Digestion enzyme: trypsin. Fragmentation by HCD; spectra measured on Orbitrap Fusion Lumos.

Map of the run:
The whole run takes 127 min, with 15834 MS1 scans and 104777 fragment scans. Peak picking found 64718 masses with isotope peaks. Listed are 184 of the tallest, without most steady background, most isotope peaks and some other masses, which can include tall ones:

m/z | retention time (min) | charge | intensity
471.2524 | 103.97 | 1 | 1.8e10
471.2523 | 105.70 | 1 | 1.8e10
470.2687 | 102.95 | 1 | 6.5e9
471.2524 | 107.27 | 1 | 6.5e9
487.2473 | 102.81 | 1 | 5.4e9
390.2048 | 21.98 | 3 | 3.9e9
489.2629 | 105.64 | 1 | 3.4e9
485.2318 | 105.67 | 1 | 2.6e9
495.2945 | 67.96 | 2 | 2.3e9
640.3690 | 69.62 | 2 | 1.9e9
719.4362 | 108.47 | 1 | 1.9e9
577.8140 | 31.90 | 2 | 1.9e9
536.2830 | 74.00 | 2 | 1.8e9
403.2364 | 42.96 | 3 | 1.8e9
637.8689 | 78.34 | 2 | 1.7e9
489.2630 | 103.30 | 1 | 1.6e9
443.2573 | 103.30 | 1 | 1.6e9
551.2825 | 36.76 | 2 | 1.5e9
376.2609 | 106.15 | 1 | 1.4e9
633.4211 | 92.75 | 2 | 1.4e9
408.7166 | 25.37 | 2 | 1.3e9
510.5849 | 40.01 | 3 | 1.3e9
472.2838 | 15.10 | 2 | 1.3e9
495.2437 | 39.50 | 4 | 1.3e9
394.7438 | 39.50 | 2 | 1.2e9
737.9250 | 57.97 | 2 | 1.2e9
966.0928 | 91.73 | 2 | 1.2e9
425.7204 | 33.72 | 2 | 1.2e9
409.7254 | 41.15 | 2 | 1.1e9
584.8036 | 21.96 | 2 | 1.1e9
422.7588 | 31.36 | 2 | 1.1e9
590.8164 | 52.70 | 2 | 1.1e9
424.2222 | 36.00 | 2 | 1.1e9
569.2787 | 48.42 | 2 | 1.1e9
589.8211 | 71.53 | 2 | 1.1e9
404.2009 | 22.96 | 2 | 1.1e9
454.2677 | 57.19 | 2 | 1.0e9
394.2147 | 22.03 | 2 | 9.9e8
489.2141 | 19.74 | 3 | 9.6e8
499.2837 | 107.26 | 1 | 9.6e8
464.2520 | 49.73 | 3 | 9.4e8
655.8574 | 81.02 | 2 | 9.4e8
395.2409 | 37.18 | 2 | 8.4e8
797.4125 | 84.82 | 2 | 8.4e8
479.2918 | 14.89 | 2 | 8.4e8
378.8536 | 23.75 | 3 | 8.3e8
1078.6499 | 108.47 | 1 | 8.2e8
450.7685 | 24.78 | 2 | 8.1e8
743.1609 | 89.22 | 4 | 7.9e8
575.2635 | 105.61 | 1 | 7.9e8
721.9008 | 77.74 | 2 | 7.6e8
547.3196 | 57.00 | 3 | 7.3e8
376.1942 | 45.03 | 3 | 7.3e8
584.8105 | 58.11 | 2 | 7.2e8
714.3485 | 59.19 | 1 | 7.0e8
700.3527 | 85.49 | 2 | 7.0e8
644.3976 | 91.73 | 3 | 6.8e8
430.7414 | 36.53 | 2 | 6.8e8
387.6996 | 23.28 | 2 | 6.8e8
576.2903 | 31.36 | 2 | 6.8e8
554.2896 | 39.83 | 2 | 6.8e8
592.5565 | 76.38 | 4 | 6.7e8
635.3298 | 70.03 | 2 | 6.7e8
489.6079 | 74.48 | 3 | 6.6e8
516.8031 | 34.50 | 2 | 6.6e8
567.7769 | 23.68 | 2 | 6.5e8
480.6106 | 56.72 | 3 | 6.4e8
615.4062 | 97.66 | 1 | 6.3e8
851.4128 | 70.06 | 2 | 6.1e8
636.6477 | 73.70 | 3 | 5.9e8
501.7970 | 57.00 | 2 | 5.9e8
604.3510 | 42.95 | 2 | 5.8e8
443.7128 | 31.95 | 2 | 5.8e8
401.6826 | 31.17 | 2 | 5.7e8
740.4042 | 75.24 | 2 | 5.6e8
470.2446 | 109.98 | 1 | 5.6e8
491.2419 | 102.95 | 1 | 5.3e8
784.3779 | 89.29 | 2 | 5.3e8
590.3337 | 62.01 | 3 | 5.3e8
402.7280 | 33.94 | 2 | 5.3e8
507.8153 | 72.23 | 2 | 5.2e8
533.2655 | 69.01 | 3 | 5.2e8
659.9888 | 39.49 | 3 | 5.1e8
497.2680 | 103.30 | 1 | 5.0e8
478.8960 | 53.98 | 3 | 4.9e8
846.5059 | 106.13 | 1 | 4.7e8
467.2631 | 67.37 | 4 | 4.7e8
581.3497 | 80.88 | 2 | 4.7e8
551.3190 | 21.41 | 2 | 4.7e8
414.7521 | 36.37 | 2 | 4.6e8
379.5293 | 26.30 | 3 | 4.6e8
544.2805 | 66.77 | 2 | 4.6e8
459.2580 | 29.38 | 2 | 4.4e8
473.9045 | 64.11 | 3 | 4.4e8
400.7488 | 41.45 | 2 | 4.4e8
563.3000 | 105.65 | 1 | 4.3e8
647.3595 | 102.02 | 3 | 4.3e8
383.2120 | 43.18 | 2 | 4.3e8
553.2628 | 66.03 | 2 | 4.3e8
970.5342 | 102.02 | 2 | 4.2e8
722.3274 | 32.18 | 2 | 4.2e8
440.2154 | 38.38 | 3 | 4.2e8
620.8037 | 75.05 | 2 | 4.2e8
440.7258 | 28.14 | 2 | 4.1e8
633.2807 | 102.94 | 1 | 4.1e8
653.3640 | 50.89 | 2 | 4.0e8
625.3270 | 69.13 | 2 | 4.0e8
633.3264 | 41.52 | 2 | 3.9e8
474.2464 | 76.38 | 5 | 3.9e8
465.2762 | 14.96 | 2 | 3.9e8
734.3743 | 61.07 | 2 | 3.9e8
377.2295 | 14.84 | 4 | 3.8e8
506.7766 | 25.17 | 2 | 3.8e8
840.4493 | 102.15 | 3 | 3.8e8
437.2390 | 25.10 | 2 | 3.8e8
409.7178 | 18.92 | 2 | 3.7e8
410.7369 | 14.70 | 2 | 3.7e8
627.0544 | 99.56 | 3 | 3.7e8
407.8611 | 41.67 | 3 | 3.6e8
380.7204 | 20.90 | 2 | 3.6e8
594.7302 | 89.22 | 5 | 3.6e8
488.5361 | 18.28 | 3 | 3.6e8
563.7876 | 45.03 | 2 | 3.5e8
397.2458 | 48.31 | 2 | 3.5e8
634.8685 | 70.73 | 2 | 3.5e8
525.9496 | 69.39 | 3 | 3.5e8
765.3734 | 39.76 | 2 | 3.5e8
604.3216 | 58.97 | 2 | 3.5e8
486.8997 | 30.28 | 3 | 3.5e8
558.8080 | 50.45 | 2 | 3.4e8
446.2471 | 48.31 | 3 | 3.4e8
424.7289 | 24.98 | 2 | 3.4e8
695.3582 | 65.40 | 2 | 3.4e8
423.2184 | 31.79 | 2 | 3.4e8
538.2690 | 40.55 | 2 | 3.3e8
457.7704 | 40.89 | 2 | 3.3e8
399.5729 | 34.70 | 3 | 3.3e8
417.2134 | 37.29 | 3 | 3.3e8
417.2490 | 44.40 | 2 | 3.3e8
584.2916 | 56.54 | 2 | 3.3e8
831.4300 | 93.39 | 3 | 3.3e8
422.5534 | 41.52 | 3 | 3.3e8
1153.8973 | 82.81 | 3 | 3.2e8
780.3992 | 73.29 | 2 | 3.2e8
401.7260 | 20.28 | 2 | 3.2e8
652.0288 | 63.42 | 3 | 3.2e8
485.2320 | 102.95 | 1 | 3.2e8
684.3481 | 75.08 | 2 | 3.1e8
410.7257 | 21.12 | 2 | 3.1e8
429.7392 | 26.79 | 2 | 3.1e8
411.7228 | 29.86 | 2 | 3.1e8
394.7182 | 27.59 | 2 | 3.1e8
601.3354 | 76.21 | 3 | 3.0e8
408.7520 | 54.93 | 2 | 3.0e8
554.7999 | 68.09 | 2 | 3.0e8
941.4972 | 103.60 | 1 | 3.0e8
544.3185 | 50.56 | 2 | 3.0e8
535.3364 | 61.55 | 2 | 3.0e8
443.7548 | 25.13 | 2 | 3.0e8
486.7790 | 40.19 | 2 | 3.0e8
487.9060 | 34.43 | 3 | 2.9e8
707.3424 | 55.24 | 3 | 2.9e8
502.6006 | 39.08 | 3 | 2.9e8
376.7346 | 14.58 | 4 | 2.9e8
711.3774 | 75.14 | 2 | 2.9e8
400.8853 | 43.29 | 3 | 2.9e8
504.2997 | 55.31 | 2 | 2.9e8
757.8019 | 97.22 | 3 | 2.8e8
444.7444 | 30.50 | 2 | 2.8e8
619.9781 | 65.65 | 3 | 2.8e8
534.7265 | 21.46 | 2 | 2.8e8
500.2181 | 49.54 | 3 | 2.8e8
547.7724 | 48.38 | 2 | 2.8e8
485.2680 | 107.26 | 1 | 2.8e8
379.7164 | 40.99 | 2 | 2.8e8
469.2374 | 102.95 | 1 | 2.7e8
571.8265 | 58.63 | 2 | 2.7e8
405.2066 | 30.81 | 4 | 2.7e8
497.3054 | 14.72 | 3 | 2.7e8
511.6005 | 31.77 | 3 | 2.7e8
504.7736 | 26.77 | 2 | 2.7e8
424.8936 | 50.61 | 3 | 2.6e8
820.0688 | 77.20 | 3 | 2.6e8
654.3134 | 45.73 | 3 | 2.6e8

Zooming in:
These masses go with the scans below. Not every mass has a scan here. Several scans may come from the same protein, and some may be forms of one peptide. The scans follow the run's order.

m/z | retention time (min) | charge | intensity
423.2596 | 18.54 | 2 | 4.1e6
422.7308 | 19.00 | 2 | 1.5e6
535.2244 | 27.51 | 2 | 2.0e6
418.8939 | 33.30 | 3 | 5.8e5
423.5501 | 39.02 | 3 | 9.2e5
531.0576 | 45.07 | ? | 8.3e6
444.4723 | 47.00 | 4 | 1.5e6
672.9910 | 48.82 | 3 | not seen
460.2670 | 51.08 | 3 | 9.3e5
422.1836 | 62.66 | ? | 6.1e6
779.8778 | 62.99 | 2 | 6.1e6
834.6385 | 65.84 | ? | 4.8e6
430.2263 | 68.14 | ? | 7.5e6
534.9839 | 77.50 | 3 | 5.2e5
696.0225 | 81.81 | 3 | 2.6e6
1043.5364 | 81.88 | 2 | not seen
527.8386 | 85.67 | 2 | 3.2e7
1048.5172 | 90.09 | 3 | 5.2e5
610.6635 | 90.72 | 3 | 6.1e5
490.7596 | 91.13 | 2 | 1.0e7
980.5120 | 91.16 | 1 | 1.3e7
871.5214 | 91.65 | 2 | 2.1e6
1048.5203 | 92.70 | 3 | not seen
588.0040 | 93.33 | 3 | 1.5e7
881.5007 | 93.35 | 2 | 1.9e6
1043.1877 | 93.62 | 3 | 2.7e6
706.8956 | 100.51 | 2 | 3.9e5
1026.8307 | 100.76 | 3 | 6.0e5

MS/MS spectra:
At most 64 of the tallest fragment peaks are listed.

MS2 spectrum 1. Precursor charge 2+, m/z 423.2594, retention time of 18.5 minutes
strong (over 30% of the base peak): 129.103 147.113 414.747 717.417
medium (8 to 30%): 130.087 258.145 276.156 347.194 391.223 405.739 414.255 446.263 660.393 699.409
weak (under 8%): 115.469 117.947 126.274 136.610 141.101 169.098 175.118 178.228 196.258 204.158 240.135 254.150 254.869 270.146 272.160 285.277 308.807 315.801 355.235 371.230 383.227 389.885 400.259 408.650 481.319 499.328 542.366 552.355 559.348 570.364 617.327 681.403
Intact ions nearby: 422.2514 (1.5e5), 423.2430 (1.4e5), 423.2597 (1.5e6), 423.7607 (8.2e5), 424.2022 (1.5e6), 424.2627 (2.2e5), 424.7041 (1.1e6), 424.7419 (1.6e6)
Suggested sequence: KGTIVAEK
Reliability: almost certain, 99%
Peak labels: 717.417 -> y7; 414.747 -> precursor-NH3^2+; 129.103 -> y1-H2O; 147.113 -> y1; 699.409 -> b7; 347.194 -> y3; 130.087 -> y1-NH3; 446.263 -> y4; 660.393 -> y6; 258.145 -> y2-H2O; 414.255 -> precursor-H2O^2+; 276.156 -> y2; 254.150 -> int GTI-H2O; 570.364 -> b6; 559.348 -> y5; 371.230 -> int GTIV; 681.403 -> b7-H2O; 481.319 -> b5-H2O; 499.328 -> b5; 383.227 -> b4-NH3; 270.146 -> b3-NH3; 400.259 -> b4; 542.366 -> a6; 169.098 -> b2-NH3; 552.355 -> b6-H2O; 272.160 -> int GTI

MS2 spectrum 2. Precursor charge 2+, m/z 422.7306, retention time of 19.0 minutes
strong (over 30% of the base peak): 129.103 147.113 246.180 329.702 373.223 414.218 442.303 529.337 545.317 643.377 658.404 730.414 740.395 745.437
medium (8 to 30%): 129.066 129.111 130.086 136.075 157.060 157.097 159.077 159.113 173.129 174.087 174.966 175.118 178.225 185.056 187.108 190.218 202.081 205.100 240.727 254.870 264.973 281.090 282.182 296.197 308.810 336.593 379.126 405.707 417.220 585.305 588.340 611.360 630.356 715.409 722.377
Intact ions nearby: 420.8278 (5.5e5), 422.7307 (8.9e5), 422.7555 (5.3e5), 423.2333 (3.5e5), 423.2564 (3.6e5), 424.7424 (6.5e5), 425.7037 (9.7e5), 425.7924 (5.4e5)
Suggested sequence: NSNSPVVK
Reliability: almost certain, 99%
Peak labels: 147.113 -> y1; 643.377 -> y6; 529.337 -> y5; 129.103 -> y1-H2O; 414.218 -> precursor-NH3^2+; 442.303 -> y4; 246.180 -> y2; 730.414 -> y7; 130.086 -> y1-NH3; 202.081 -> b2; 174.087 -> a2; 296.197 -> int PVV; 185.056 -> b2-NH3

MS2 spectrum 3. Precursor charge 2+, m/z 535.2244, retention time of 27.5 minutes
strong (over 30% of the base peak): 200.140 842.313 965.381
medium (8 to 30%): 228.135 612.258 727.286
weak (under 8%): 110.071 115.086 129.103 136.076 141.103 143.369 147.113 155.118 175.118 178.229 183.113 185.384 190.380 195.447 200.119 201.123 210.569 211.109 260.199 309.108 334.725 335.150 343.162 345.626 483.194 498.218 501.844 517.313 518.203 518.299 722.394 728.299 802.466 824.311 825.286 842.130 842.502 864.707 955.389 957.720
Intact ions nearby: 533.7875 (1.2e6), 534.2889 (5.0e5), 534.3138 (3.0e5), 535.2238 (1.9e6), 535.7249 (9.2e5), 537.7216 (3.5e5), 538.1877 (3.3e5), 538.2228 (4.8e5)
Suggested sequence: NLDDNYC[Carbamidomethyl]R
Reliability: almost certain, 99%
Peak labels: 842.313 -> y6; 200.140 -> a2; 727.286 -> y5; 612.258 -> y4; 228.135 -> b2; 175.118 -> y1; 335.150 -> y2; 498.218 -> y3; 955.389 -> y7; 825.286 -> y6-NH3; 343.162 -> b3; 211.109 -> b2-NH3; 136.076 -> immonium Y

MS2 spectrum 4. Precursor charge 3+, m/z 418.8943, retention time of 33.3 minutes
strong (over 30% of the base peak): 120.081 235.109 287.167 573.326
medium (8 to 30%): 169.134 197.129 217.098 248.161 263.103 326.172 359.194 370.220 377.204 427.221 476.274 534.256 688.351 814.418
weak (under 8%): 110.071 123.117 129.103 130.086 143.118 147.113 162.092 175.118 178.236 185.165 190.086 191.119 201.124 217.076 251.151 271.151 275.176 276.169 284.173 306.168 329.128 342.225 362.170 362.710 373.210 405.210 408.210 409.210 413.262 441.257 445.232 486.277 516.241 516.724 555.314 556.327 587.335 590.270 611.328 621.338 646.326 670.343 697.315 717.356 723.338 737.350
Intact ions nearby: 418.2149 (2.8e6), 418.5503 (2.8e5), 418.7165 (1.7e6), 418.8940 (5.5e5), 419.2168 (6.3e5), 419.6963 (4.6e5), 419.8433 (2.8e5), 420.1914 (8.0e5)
Suggested sequence: RNVAPAC[Carbamidomethyl]LPEK
Reliability: highly likely, 90%
Peak labels: 370.220 -> b3; 814.418 -> y7; 373.210 -> y3; 441.257 -> b4; 129.103 -> y1-H2O; 342.225 -> a3; 147.113 -> y1; 271.151 -> b2; 413.262 -> a4; 717.356 -> y6; 130.086 -> y1-NH3; 646.326 -> y5
Likely also present: FDPVETK [z=2] - 248.161 -> y2; 263.103 -> b2; 377.204 -> y3; 476.274 -> y4; 573.326 -> y5; 688.351 -> y6

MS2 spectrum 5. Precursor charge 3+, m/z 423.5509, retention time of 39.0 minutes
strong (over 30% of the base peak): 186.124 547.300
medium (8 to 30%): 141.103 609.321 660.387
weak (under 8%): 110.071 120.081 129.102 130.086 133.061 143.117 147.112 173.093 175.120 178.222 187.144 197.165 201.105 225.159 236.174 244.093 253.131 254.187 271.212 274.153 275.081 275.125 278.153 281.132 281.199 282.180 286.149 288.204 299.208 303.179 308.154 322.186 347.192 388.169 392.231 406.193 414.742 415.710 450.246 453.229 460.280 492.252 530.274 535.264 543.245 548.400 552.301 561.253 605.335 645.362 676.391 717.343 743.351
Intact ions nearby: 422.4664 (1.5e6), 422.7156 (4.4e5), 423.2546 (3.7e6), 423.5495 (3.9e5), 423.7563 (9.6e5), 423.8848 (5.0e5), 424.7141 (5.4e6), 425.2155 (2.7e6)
Suggested sequence: HHATNVGVMFR
Reliability: highly likely, 90%
Peak labels: 609.321 -> y5; 175.120 -> y1; 453.229 -> y3; 561.253 -> b5; 552.301 -> y4; 275.125 -> b2; 281.132 -> b5^2+; 543.245 -> b5-H2O; 120.081 -> immonium F; 322.186 -> y2; 110.071 -> immonium H; 535.264 -> y4-NH3; 717.343 -> b7

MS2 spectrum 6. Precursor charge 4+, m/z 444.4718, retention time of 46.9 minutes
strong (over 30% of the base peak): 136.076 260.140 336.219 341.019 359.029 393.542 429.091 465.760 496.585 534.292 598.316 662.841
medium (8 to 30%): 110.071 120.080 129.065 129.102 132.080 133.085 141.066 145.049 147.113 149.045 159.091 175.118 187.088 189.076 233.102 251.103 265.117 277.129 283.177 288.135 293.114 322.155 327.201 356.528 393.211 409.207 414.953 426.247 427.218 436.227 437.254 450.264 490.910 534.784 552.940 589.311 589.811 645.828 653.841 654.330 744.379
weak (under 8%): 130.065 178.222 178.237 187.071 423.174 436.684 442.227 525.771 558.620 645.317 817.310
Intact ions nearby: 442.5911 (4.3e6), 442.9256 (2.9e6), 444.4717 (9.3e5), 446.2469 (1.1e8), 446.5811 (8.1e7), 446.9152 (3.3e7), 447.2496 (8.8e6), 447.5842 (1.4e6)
Suggested sequence: TWYEQHGSDLNLRR
Reliability: almost certain, 99%
Peak labels: 496.585 -> y12^3+; 534.292 -> y9^2+; 465.760 -> y8^2+; 260.140 -> a2; 136.076 -> immonium Y; 598.316 -> y10^2+; 336.219 -> y5^2+; 662.841 -> y11^2+; 159.091 -> immonium W; 175.118 -> y1; 356.528 -> y9^3+; 288.135 -> b2; 589.811 -> y10-NH3^2+; 265.117 -> int YE-CO; 744.379 -> y12^2+; 110.071 -> immonium H; 589.311 -> y10-H2O^2+; 293.114 -> int YE; 653.841 -> y11-H2O^2+; 437.254 -> y7^2+; 654.330 -> y11-NH3^2+; 525.771 -> y9-NH3^2+; 558.620 -> y13^3+; 442.227 -> y11^3+

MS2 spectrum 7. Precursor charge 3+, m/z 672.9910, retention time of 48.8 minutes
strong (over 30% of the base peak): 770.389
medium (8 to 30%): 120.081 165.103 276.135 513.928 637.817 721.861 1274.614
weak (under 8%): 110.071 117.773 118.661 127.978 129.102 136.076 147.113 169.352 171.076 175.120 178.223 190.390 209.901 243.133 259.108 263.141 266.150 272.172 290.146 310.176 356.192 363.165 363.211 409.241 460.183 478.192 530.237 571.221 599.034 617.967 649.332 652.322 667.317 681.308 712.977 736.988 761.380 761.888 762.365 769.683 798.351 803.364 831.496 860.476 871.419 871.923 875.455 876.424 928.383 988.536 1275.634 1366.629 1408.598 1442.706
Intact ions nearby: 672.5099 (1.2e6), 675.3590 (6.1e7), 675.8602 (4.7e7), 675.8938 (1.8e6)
Suggested sequence: FQSDPPAPSDDSIKIEDR
Reliability: highly likely, 90%
Peak labels: 770.389 -> y14^2+; 276.135 -> b2; 120.081 -> immonium F; 721.861 -> y13^2+; 637.817 -> y11^2+; 1274.614 -> y11; 871.923 -> y16^2+ 13C; 259.108 -> b2-NH3; 1442.706 -> y13; 478.192 -> b4; 871.419 -> y16^2+; 761.888 -> y14-H2O^2+ 13C; 266.150 -> int PPA; 761.380 -> y14-H2O^2+; 860.476 -> y7; 175.120 -> y1; 243.133 -> int IE; 460.183 -> b4-H2O; 290.146 -> y2; 667.317 -> precursor-NH3^3+; 363.165 -> b3

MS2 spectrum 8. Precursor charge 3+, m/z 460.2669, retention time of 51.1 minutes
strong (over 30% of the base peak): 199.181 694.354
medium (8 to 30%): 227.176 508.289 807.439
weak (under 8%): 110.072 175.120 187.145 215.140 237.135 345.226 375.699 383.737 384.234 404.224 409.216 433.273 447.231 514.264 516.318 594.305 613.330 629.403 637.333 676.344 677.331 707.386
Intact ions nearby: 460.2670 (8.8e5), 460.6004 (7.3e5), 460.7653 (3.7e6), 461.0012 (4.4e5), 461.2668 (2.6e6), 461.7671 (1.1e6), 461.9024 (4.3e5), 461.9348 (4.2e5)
Suggested sequence: RIEDVHLLVER
Reliability: highly likely, 90%
Peak labels: 514.264 -> b4; 629.403 -> y5; 613.330 -> b5; 516.318 -> y4; 110.072 -> immonium H; 375.699 -> b6^2+; 175.120 -> y1; 433.273 -> y7^2+; 383.737 -> y6^2+

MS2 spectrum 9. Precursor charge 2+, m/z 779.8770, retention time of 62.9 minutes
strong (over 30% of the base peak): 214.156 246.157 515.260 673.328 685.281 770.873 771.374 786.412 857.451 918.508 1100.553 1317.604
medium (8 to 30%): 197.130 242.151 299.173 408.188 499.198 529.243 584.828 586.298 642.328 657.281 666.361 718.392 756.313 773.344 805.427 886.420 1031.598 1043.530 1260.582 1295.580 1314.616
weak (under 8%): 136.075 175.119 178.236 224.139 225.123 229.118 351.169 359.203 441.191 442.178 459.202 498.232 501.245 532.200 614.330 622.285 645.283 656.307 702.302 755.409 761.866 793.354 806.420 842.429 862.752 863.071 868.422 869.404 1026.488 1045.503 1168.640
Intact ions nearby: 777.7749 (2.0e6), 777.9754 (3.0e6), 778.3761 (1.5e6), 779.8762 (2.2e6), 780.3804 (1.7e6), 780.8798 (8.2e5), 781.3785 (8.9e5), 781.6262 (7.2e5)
Suggested sequence: QLGC[Carbamidomethyl]GWAISAPGDAR
Reliability: almost certain, 99%
Peak labels: 673.328 -> y7; 857.451 -> y9; 771.374 -> precursor-H2O^2+ 13C; 770.873 -> precursor-H2O^2+; 515.260 -> y5; 786.412 -> y8; 246.157 -> y2; 1317.604 -> y13; 1100.553 -> y11; 214.156 -> a2; 685.281 -> b6-NH3; 586.298 -> y6; 756.313 -> b7-NH3; 1043.530 -> y10; 242.151 -> b2; 1260.582 -> y12; 299.173 -> b3; 499.198 -> b5-NH3; 773.344 -> b7; 886.420 -> b8; 1295.580 -> b13-H2O; 442.178 -> b4-NH3; 224.139 -> b2-H2O; 175.119 -> y1; 1026.488 -> b10-H2O; 459.202 -> b4; 869.404 -> b8-NH3; 702.302 -> b6; 225.123 -> b2-NH3; 868.422 -> b8-H2O; 622.285 -> y12-NH3^2+; 498.232 -> y5-NH3; 656.307 -> y7-NH3; 441.191 -> b4-H2O
Likely also present: VEYHLLSPYVSPR [z=2] - 229.118 -> b2; 359.203 -> y3; 529.243 -> b4; 642.328 -> b5; 718.392 -> y6; 755.409 -> b6; 805.427 -> y7; 918.508 -> y8; 1031.598 -> y9

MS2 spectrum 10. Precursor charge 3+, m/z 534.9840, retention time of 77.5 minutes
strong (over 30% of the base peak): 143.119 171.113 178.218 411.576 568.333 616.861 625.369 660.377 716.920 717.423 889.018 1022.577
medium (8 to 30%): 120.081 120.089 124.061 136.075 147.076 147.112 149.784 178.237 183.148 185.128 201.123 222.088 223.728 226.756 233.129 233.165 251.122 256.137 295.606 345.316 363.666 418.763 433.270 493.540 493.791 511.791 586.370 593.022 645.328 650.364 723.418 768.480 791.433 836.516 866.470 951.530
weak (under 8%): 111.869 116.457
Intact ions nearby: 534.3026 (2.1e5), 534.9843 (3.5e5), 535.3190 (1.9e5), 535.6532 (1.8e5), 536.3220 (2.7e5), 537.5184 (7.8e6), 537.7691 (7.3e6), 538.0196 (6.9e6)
Suggested sequence: AVLSPLADLHAQVLR
Reliability: almost certain, 99%
Peak labels: 616.861 -> y11^2+; 143.119 -> a2; 660.377 -> y12^2+; 171.113 -> b2; 1022.577 -> y9; 717.423 -> y13^2+ 13C; 568.333 -> y10^2+; 716.920 -> y13^2+; 951.530 -> y8; 723.418 -> y6; 511.791 -> y9^2+; 586.370 -> y5; 201.123 -> int LS; 836.516 -> y7; 418.763 -> y7^2+; 185.128 -> int LA

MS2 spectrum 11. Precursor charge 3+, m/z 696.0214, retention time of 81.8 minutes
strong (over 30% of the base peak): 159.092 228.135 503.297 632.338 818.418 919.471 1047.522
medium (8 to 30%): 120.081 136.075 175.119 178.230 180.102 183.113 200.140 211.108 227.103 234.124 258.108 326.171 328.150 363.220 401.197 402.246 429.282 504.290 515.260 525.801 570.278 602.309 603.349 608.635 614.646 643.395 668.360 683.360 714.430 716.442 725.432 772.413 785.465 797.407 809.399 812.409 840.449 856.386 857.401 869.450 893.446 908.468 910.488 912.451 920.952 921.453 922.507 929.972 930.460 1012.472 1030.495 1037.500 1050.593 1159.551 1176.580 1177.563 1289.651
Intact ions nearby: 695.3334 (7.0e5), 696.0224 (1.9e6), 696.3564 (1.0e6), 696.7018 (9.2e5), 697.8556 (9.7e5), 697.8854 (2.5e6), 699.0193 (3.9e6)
Suggested sequence: LNPETLELEQTWETNIR
Reliability: almost certain, 99%
Peak labels: 818.418 -> y6; 632.338 -> y5; 919.471 -> y7; 503.297 -> y4; 228.135 -> b2; 159.092 -> immonium W; 1047.522 -> y8; 797.407 -> b7; 1176.580 -> y9; 570.278 -> int PETLE; 683.360 -> int PETLEL; 175.119 -> y1; 328.150 -> int PET; 921.453 -> y15-NH3^2+; 227.103 -> int PE; 1030.495 -> y8-NH3; 211.108 -> b2-NH3; 1289.651 -> y10; 402.246 -> y3; 929.972 -> y15^2+; 920.952 -> y15-H2O^2+; 515.260 -> y8-H2O^2+; 258.108 -> int EQ; 668.360 -> b6; 893.446 -> b8-NH3; 1159.551 -> y9-NH3; 401.197 -> y6-NH3^2+; 200.140 -> a2; 910.488 -> b8

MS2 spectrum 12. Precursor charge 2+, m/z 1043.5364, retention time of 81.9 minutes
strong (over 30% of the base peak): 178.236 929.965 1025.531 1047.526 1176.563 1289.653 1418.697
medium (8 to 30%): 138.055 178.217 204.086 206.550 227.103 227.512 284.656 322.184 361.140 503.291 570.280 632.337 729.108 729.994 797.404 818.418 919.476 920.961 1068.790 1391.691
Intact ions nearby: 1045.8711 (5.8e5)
The same neutral mass as scan 11, at another charge and at about the same time. Recurring here: that scan's y4, y5, y6, y7, y8, y9, y10 and y15^2+.
Suggested sequence: LNPETLELEQTWETNIR
Reliability: highly likely, 90%
Peak labels: 929.965 -> y15^2+; 1176.563 -> y9; 1418.697 -> y11; 1289.653 -> y10; 1047.526 -> y8; 818.418 -> y6; 503.291 -> y4; 632.337 -> y5; 797.404 -> b7; 919.476 -> y7; 920.961 -> y15-H2O^2+; 570.280 -> int PETLE; 227.103 -> int PE

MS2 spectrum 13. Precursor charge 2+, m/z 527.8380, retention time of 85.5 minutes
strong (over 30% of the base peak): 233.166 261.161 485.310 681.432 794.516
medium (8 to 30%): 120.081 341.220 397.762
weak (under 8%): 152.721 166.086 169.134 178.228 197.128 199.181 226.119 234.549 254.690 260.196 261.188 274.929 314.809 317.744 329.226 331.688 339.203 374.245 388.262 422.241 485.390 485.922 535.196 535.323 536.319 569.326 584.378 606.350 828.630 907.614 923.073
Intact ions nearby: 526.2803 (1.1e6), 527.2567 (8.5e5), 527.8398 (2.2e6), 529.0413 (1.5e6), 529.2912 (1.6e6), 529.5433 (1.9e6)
Suggested sequence: FLLPVPQLK
Reliability: almost certain, 99%
Peak labels: 681.432 -> y6; 261.161 -> b2; 485.310 -> y4; 233.166 -> a2; 794.516 -> y7; 341.220 -> y6^2+; 397.762 -> y7^2+; 120.081 -> immonium F; 535.323 -> int PVPQL; 339.203 -> int PQL; 584.378 -> y5; 374.245 -> b3; 226.119 -> int PQ; 169.134 -> int PV-CO; 260.196 -> y2; 197.128 -> int PV; 422.241 -> int PVPQ

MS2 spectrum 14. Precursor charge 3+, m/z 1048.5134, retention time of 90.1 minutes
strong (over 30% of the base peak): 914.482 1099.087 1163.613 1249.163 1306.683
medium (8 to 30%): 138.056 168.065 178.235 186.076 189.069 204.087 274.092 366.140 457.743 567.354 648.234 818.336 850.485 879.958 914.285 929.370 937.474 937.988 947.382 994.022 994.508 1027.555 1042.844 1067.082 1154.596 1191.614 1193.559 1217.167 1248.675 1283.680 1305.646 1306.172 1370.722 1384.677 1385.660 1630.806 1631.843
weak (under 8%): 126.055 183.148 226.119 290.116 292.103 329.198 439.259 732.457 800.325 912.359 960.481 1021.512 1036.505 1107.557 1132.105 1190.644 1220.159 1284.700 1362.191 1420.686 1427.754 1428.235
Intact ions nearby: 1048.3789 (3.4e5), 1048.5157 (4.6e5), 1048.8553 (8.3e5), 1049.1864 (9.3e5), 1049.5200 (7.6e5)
Suggested sequence: GMTDQDGLEPIIDKPLDDYLPLEM[Oxidation]VGPR
Reliability: almost certain, 99%
Peak labels: 914.482 -> y8; 1099.087 -> y19^2+; 1163.613 -> y20^2+; 1248.675 -> y22^2+; 1630.806 -> y14; 850.485 -> y8-CH4SO; 947.382 -> b9; 457.743 -> y8^2+; 1154.596 -> y20-H2O^2+; 1027.555 -> y9; 1067.082 -> y19-CH4SO^2+; 937.474 -> y16^2+; 1306.172 -> y23^2+; 1042.844 -> precursor-NH3^3+; 879.958 -> y15^2+; 994.022 -> y17^2+; 567.354 -> int PIIDK; 1305.646 -> y11; 648.234 -> b6; 818.336 -> b8; 929.370 -> b9-H2O; 189.069 -> b2; 290.116 -> b3; 439.259 -> int PIID; 1220.159 -> y21^2+; 1420.686 -> y12; 1190.644 -> y10; 800.325 -> b8-H2O; 329.198 -> y3

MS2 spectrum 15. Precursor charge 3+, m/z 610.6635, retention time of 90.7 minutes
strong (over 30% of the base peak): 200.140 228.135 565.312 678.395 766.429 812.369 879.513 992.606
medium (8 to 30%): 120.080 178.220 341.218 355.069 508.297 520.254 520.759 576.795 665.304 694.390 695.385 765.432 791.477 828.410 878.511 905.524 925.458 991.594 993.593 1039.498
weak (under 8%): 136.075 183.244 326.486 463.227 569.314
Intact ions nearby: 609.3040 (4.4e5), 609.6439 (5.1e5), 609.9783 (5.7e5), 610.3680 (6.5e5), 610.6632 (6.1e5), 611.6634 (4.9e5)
Suggested sequence: NPHASSAFLNLIGFVSR
Reliability: highly likely, 90%
Peak labels: 565.312 -> y5; 678.395 -> y6; 228.135 -> int LN; 812.369 -> b8; 200.140 -> int LN-CO; 1039.498 -> b10; 120.080 -> immonium F; 341.218 -> int LNL; 791.477 -> y7; 925.458 -> b9; 905.524 -> y8; 520.759 -> b10^2+ 13C; 665.304 -> b7; 520.254 -> b10^2+; 576.795 -> b11^2+; 463.227 -> b9^2+

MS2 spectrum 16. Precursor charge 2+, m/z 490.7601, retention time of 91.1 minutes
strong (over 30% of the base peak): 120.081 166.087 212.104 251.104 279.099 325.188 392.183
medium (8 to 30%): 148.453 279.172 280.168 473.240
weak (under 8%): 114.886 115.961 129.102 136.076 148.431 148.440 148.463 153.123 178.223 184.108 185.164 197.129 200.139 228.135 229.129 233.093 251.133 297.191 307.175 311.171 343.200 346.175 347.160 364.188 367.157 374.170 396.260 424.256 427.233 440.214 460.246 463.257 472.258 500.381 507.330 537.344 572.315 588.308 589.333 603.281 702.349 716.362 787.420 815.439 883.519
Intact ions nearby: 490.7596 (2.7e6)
Suggested sequence: DYIVPNLF
Reliability: highly likely, 95%
Peak labels: 251.104 -> a2; 392.183 -> b3; 279.099 -> b2; 212.104 -> int PN; 166.087 -> y1; 325.188 -> int PNL; 120.081 -> immonium F; 473.240 -> b4-H2O; 279.172 -> y2; 136.076 -> immonium Y; 311.171 -> int VPN; 228.135 -> int NL; 364.188 -> a3; 424.256 -> int IVPN; 572.315 -> y5-NH3; 184.108 -> int PN-CO; 589.333 -> y5; 588.308 -> b5; 815.439 -> b7; 702.349 -> b6; 200.139 -> int NL-CO; 472.258 -> y4-H2O; 374.170 -> b3-H2O; 197.129 -> int VP

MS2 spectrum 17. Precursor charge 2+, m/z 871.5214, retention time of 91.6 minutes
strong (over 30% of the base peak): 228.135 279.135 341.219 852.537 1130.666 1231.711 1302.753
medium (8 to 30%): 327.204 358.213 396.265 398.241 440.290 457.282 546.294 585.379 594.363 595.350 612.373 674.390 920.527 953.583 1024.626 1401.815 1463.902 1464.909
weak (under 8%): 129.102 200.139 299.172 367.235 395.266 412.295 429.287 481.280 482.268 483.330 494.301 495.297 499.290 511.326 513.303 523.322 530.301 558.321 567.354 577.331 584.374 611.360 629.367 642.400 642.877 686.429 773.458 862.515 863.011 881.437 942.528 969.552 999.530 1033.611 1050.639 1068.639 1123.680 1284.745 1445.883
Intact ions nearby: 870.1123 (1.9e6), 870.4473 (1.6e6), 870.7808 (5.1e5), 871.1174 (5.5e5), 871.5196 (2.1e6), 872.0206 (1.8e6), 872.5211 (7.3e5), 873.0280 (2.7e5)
Suggested sequence: LNLVATPLFVKPGIPY
Reliability: almost certain, 99%
Peak labels: 1130.666 -> y10; 279.135 -> y2; 341.219 -> b3; 228.135 -> b2; 1302.753 -> y12; 1231.711 -> y11; 674.390 -> y6; 585.379 -> int PLFVK; 1464.909 -> b14 13C; 440.290 -> b4; 1401.815 -> y13; 1463.902 -> b14; 612.373 -> b6; 398.241 -> int NLVA; 358.213 -> int PLF; 546.294 -> y5; 457.282 -> int PLFV; 594.363 -> b6-H2O; 396.265 -> int KPGI; 327.204 -> int NLV; 595.350 -> b6-NH3; 920.527 -> y8; 1284.745 -> y12-H2O; 773.458 -> y7; 1033.611 -> y9; 511.326 -> b5; 863.011 -> precursor-NH3^2+; 412.295 -> a4; 1445.883 -> b14-H2O; 584.374 -> a6; 642.877 -> y12-H2O^2+; 494.301 -> b5-NH3; 483.330 -> a5; 1050.639 -> b10-H2O; 1068.639 -> b10; 862.515 -> precursor-H2O^2+; 200.139 -> a2

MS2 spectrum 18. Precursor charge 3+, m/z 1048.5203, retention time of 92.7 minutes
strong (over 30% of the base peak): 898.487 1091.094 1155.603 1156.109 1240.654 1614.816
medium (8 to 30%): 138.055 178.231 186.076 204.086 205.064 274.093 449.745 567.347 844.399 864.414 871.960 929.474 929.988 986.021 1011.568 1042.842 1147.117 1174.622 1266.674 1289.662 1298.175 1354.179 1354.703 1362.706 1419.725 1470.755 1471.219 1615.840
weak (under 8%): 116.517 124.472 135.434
Suggested sequence: GM[Oxidation]TDQDGLEPIIDKPLDDYLPLEMVGPR
Reliability: almost certain, 99%
Peak labels: 1091.094 -> y19^2+; 898.487 -> y8; 1156.109 -> y20^2+ 13C; 1155.603 -> y20^2+; 1614.816 -> y14; 1240.654 -> y22^2+; 1298.175 -> y23^2+; 1289.662 -> y11; 205.064 -> b2; 929.474 -> y16^2+; 1174.622 -> y10; 986.021 -> y17^2+; 1419.725 -> y25^2+; 1042.842 -> precursor-NH3^3+; 567.347 -> int PIIDK; 1011.568 -> y9; 871.960 -> y15^2+; 449.745 -> y8^2+

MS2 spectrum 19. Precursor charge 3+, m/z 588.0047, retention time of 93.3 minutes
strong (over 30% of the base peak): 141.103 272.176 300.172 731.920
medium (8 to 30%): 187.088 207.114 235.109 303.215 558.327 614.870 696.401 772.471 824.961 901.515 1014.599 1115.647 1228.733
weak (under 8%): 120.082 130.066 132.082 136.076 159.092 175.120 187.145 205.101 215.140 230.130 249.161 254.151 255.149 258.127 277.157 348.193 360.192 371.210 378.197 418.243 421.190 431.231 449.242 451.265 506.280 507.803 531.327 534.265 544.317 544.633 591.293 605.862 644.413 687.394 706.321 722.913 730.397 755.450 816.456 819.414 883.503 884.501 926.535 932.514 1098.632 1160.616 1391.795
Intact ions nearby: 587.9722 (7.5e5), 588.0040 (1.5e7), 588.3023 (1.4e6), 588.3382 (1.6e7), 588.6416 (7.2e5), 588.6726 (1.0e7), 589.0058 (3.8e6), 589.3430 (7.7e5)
Suggested sequence: LWAYLTIEQLLDKR
Reliability: almost certain, 99%
Peak labels: 731.920 -> y12^2+; 272.176 -> a2; 300.172 -> b2; 303.215 -> y2; 901.515 -> y7; 1115.647 -> y9; 696.401 -> y11^2+; 824.961 -> y13^2+; 614.870 -> y10^2+; 558.327 -> y9^2+; 1014.599 -> y8; 772.471 -> y6; 235.109 -> int AY; 207.114 -> int AY-CO; 1228.733 -> y10; 644.413 -> y5; 371.210 -> b3; 159.092 -> immonium W; 531.327 -> y4; 418.243 -> y3; 449.242 -> int AYLT; 175.120 -> y1; 507.803 -> y8^2+; 348.193 -> int AYL; 722.913 -> y12-H2O^2+; 421.190 -> int WAY; 258.127 -> int WA; 215.140 -> int LT; 249.161 -> int YL-CO; 136.076 -> immonium Y; 187.145 -> int LT-CO; 730.397 -> b6-H2O; 277.157 -> int YL; 230.130 -> int WA-CO; 1391.795 -> y11; 605.862 -> y10-H2O^2+; 883.503 -> y7-H2O; 687.394 -> y11-H2O^2+; 755.450 -> y6-NH3; 451.265 -> y7^2+

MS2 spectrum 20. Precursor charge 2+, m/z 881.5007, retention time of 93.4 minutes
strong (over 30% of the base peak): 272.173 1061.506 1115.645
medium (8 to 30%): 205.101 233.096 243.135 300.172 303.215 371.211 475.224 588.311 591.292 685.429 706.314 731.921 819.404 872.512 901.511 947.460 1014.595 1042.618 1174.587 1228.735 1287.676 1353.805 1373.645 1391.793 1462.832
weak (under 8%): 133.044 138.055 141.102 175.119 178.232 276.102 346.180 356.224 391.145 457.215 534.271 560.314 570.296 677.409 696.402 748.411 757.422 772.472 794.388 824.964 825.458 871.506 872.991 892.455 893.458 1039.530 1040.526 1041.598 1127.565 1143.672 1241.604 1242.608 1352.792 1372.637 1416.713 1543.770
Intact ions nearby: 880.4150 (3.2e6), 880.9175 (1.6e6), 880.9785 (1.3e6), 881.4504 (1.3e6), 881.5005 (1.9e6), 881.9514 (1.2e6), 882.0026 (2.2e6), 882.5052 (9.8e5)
The same neutral mass as scan 19, in a different charge state and at about the same time. Recurring here: scan 19's y7, y8, y9, y10, y11, y11^2+, y12^2+ and y13^2+.
Suggested sequence: LWAYLTIEQLLDKR
Reliability: almost certain, 99%
Peak labels: 272.173 -> a2; 1115.645 -> y9; 303.215 -> y2; 1228.735 -> y10; 1462.832 -> y12; 300.172 -> b2; 371.211 -> b3; 1014.595 -> y8; 901.511 -> y7; 1391.793 -> y11; 731.921 -> y12^2+; 243.135 -> int IE; 696.402 -> y11^2+; 175.119 -> y1; 825.458 -> y13^2+ 13C; 534.271 -> b4; 772.472 -> y6; 872.991 -> precursor-NH3^2+; 748.411 -> b6; 824.964 -> y13^2+

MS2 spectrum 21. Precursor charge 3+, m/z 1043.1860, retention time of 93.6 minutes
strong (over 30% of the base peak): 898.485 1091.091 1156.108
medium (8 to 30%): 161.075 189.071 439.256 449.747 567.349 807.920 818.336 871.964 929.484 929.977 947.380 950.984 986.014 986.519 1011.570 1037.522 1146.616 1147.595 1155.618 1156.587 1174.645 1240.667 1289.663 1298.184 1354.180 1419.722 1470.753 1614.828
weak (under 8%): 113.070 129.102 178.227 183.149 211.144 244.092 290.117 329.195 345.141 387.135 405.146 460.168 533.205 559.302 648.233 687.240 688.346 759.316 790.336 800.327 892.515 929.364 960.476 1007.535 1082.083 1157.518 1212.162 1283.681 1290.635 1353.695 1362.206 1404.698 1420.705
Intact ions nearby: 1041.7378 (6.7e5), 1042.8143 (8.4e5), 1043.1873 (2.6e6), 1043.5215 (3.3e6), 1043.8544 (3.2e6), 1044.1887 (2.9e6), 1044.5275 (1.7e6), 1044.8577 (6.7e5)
Against scan 14, the neutral mass is about 15.98 Da lighter. The peaks in common include scan 14's b2, b3, b6, b8, b9 and y3. Moved by the same mass, divided by the ion's charge: scan 14's y8 to 898.485, y8^2+ to 449.747, y9 to 1011.570, y10 to 1174.645, y11 to 1289.663.
Suggested sequence: GMTDQDGLEPIIDKPLDDYLPLEMVGPR
Reliability: almost certain, 99%
Peak labels: 1091.091 -> y19^2+; 898.485 -> y8; 1614.828 -> y14; 1240.667 -> y22^2+; 1155.618 -> y20^2+; 1298.184 -> y23^2+; 1289.663 -> y11; 871.964 -> y15^2+; 986.519 -> y17^2+ 13C; 567.349 -> int PIIDK; 947.380 -> b9; 1146.616 -> y20-H2O^2+; 1011.570 -> y9; 449.747 -> y8^2+; 986.014 -> y17^2+; 1174.645 -> y10; 1037.522 -> precursor-NH3^3+; 439.256 -> int PIID; 1419.722 -> y25^2+; 189.071 -> b2; 929.484 -> y16^2+; 161.075 -> a2; 818.336 -> b8; 807.920 -> y14^2+; 1404.698 -> y12; 329.195 -> y3; 1212.162 -> y21^2+; 929.364 -> b9-H2O; 290.117 -> b3; 1353.695 -> y24-NH3^2+; 800.327 -> b8-H2O; 648.233 -> b6; 460.168 -> int TDQD; 1362.206 -> y24^2+; 559.302 -> y5; 1157.518 -> b11; 533.205 -> b5; 688.346 -> y6; 387.135 -> b4-H2O; 345.141 -> int TDQ; 405.146 -> b4; 244.092 -> int DQ; 183.149 -> int PI-CO; 687.240 -> b7-H2O; 1082.083 -> y19-H2O^2+; 211.144 -> int PI

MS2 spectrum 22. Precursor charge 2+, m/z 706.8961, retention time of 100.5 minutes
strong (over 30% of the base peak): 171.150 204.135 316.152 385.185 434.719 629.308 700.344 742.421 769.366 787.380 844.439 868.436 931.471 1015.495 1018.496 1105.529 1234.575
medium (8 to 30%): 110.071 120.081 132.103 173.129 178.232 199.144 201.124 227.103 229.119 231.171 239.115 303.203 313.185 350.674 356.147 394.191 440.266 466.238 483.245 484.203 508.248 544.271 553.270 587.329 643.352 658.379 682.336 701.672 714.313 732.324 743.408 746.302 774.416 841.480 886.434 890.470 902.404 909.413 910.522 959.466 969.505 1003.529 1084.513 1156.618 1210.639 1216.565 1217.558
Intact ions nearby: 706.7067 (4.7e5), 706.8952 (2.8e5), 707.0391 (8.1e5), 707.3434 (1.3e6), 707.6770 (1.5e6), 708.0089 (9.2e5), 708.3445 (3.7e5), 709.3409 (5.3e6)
Suggested sequence: IAQLWLEDLAGLA
Reliability: less likely, 30%
Peak labels: 969.505 -> b8; 313.185 -> b3; 1210.639 -> b11

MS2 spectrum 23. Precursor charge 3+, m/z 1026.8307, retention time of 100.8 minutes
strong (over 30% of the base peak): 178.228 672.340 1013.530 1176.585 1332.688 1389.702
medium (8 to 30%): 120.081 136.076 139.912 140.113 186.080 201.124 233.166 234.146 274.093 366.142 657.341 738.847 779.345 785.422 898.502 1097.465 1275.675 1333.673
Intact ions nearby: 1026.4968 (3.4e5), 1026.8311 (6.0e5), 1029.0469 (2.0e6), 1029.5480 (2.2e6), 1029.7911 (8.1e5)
Suggested sequence: IFDDFGTHYFTSGSLGGVYDLLYQFSK via the M+1 peak
Reliability: highly likely, 90%
Peak labels: 1176.585 -> y9; 1389.702 -> y12; 672.340 -> y5; 1013.530 -> y8; 1332.688 -> y11; 785.422 -> y6; 898.502 -> y7; 779.345 -> b14-H2O^2+; 233.166 -> a2; 120.081 -> immonium F; 1275.675 -> y10; 136.076 -> immonium Y; 234.146 -> y2; 201.124 -> int SL

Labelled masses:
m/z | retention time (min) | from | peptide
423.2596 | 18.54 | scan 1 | KGTIVAEK
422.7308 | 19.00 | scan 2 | NSNSPVVK
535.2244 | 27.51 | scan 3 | NLDDNYC[Carbamidomethyl]R
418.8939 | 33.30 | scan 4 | RNVAPAC[Carbamidomethyl]LPEK
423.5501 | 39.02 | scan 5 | HHATNVGVMFR
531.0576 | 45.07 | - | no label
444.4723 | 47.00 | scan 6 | TWYEQHGSDLNLRR
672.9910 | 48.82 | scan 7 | FQSDPPAPSDDSIKIEDR
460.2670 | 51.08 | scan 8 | RIEDVHLLVER
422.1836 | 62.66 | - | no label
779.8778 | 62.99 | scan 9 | QLGC[Carbamidomethyl]GWAISAPGDAR
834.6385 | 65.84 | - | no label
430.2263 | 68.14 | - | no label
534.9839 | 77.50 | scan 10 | AVLSPLADLHAQVLR
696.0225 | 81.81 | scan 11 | LNPETLELEQTWETNIR
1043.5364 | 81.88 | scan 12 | LNPETLELEQTWETNIR
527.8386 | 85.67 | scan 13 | FLLPVPQLK
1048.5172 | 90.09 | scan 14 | GMTDQDGLEPIIDKPLDDYLPLEM[Oxidation]VGPR
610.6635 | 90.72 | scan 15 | NPHASSAFLNLIGFVSR
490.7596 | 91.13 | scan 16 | DYIVPNLF
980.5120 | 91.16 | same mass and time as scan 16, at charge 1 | DYIVPNLF
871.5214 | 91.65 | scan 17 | LNLVATPLFVKPGIPY
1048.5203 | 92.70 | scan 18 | GM[Oxidation]TDQDGLEPIIDKPLDDYLPLEMVGPR
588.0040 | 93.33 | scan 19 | LWAYLTIEQLLDKR
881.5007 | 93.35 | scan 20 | LWAYLTIEQLLDKR
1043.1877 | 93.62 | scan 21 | GMTDQDGLEPIIDKPLDDYLPLEMVGPR
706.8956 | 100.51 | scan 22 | IAQLWLEDLAGLA (only a guess)
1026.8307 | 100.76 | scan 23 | IFDDFGTHYFTSGSLGGVYDLLYQFSK via the M+1 peak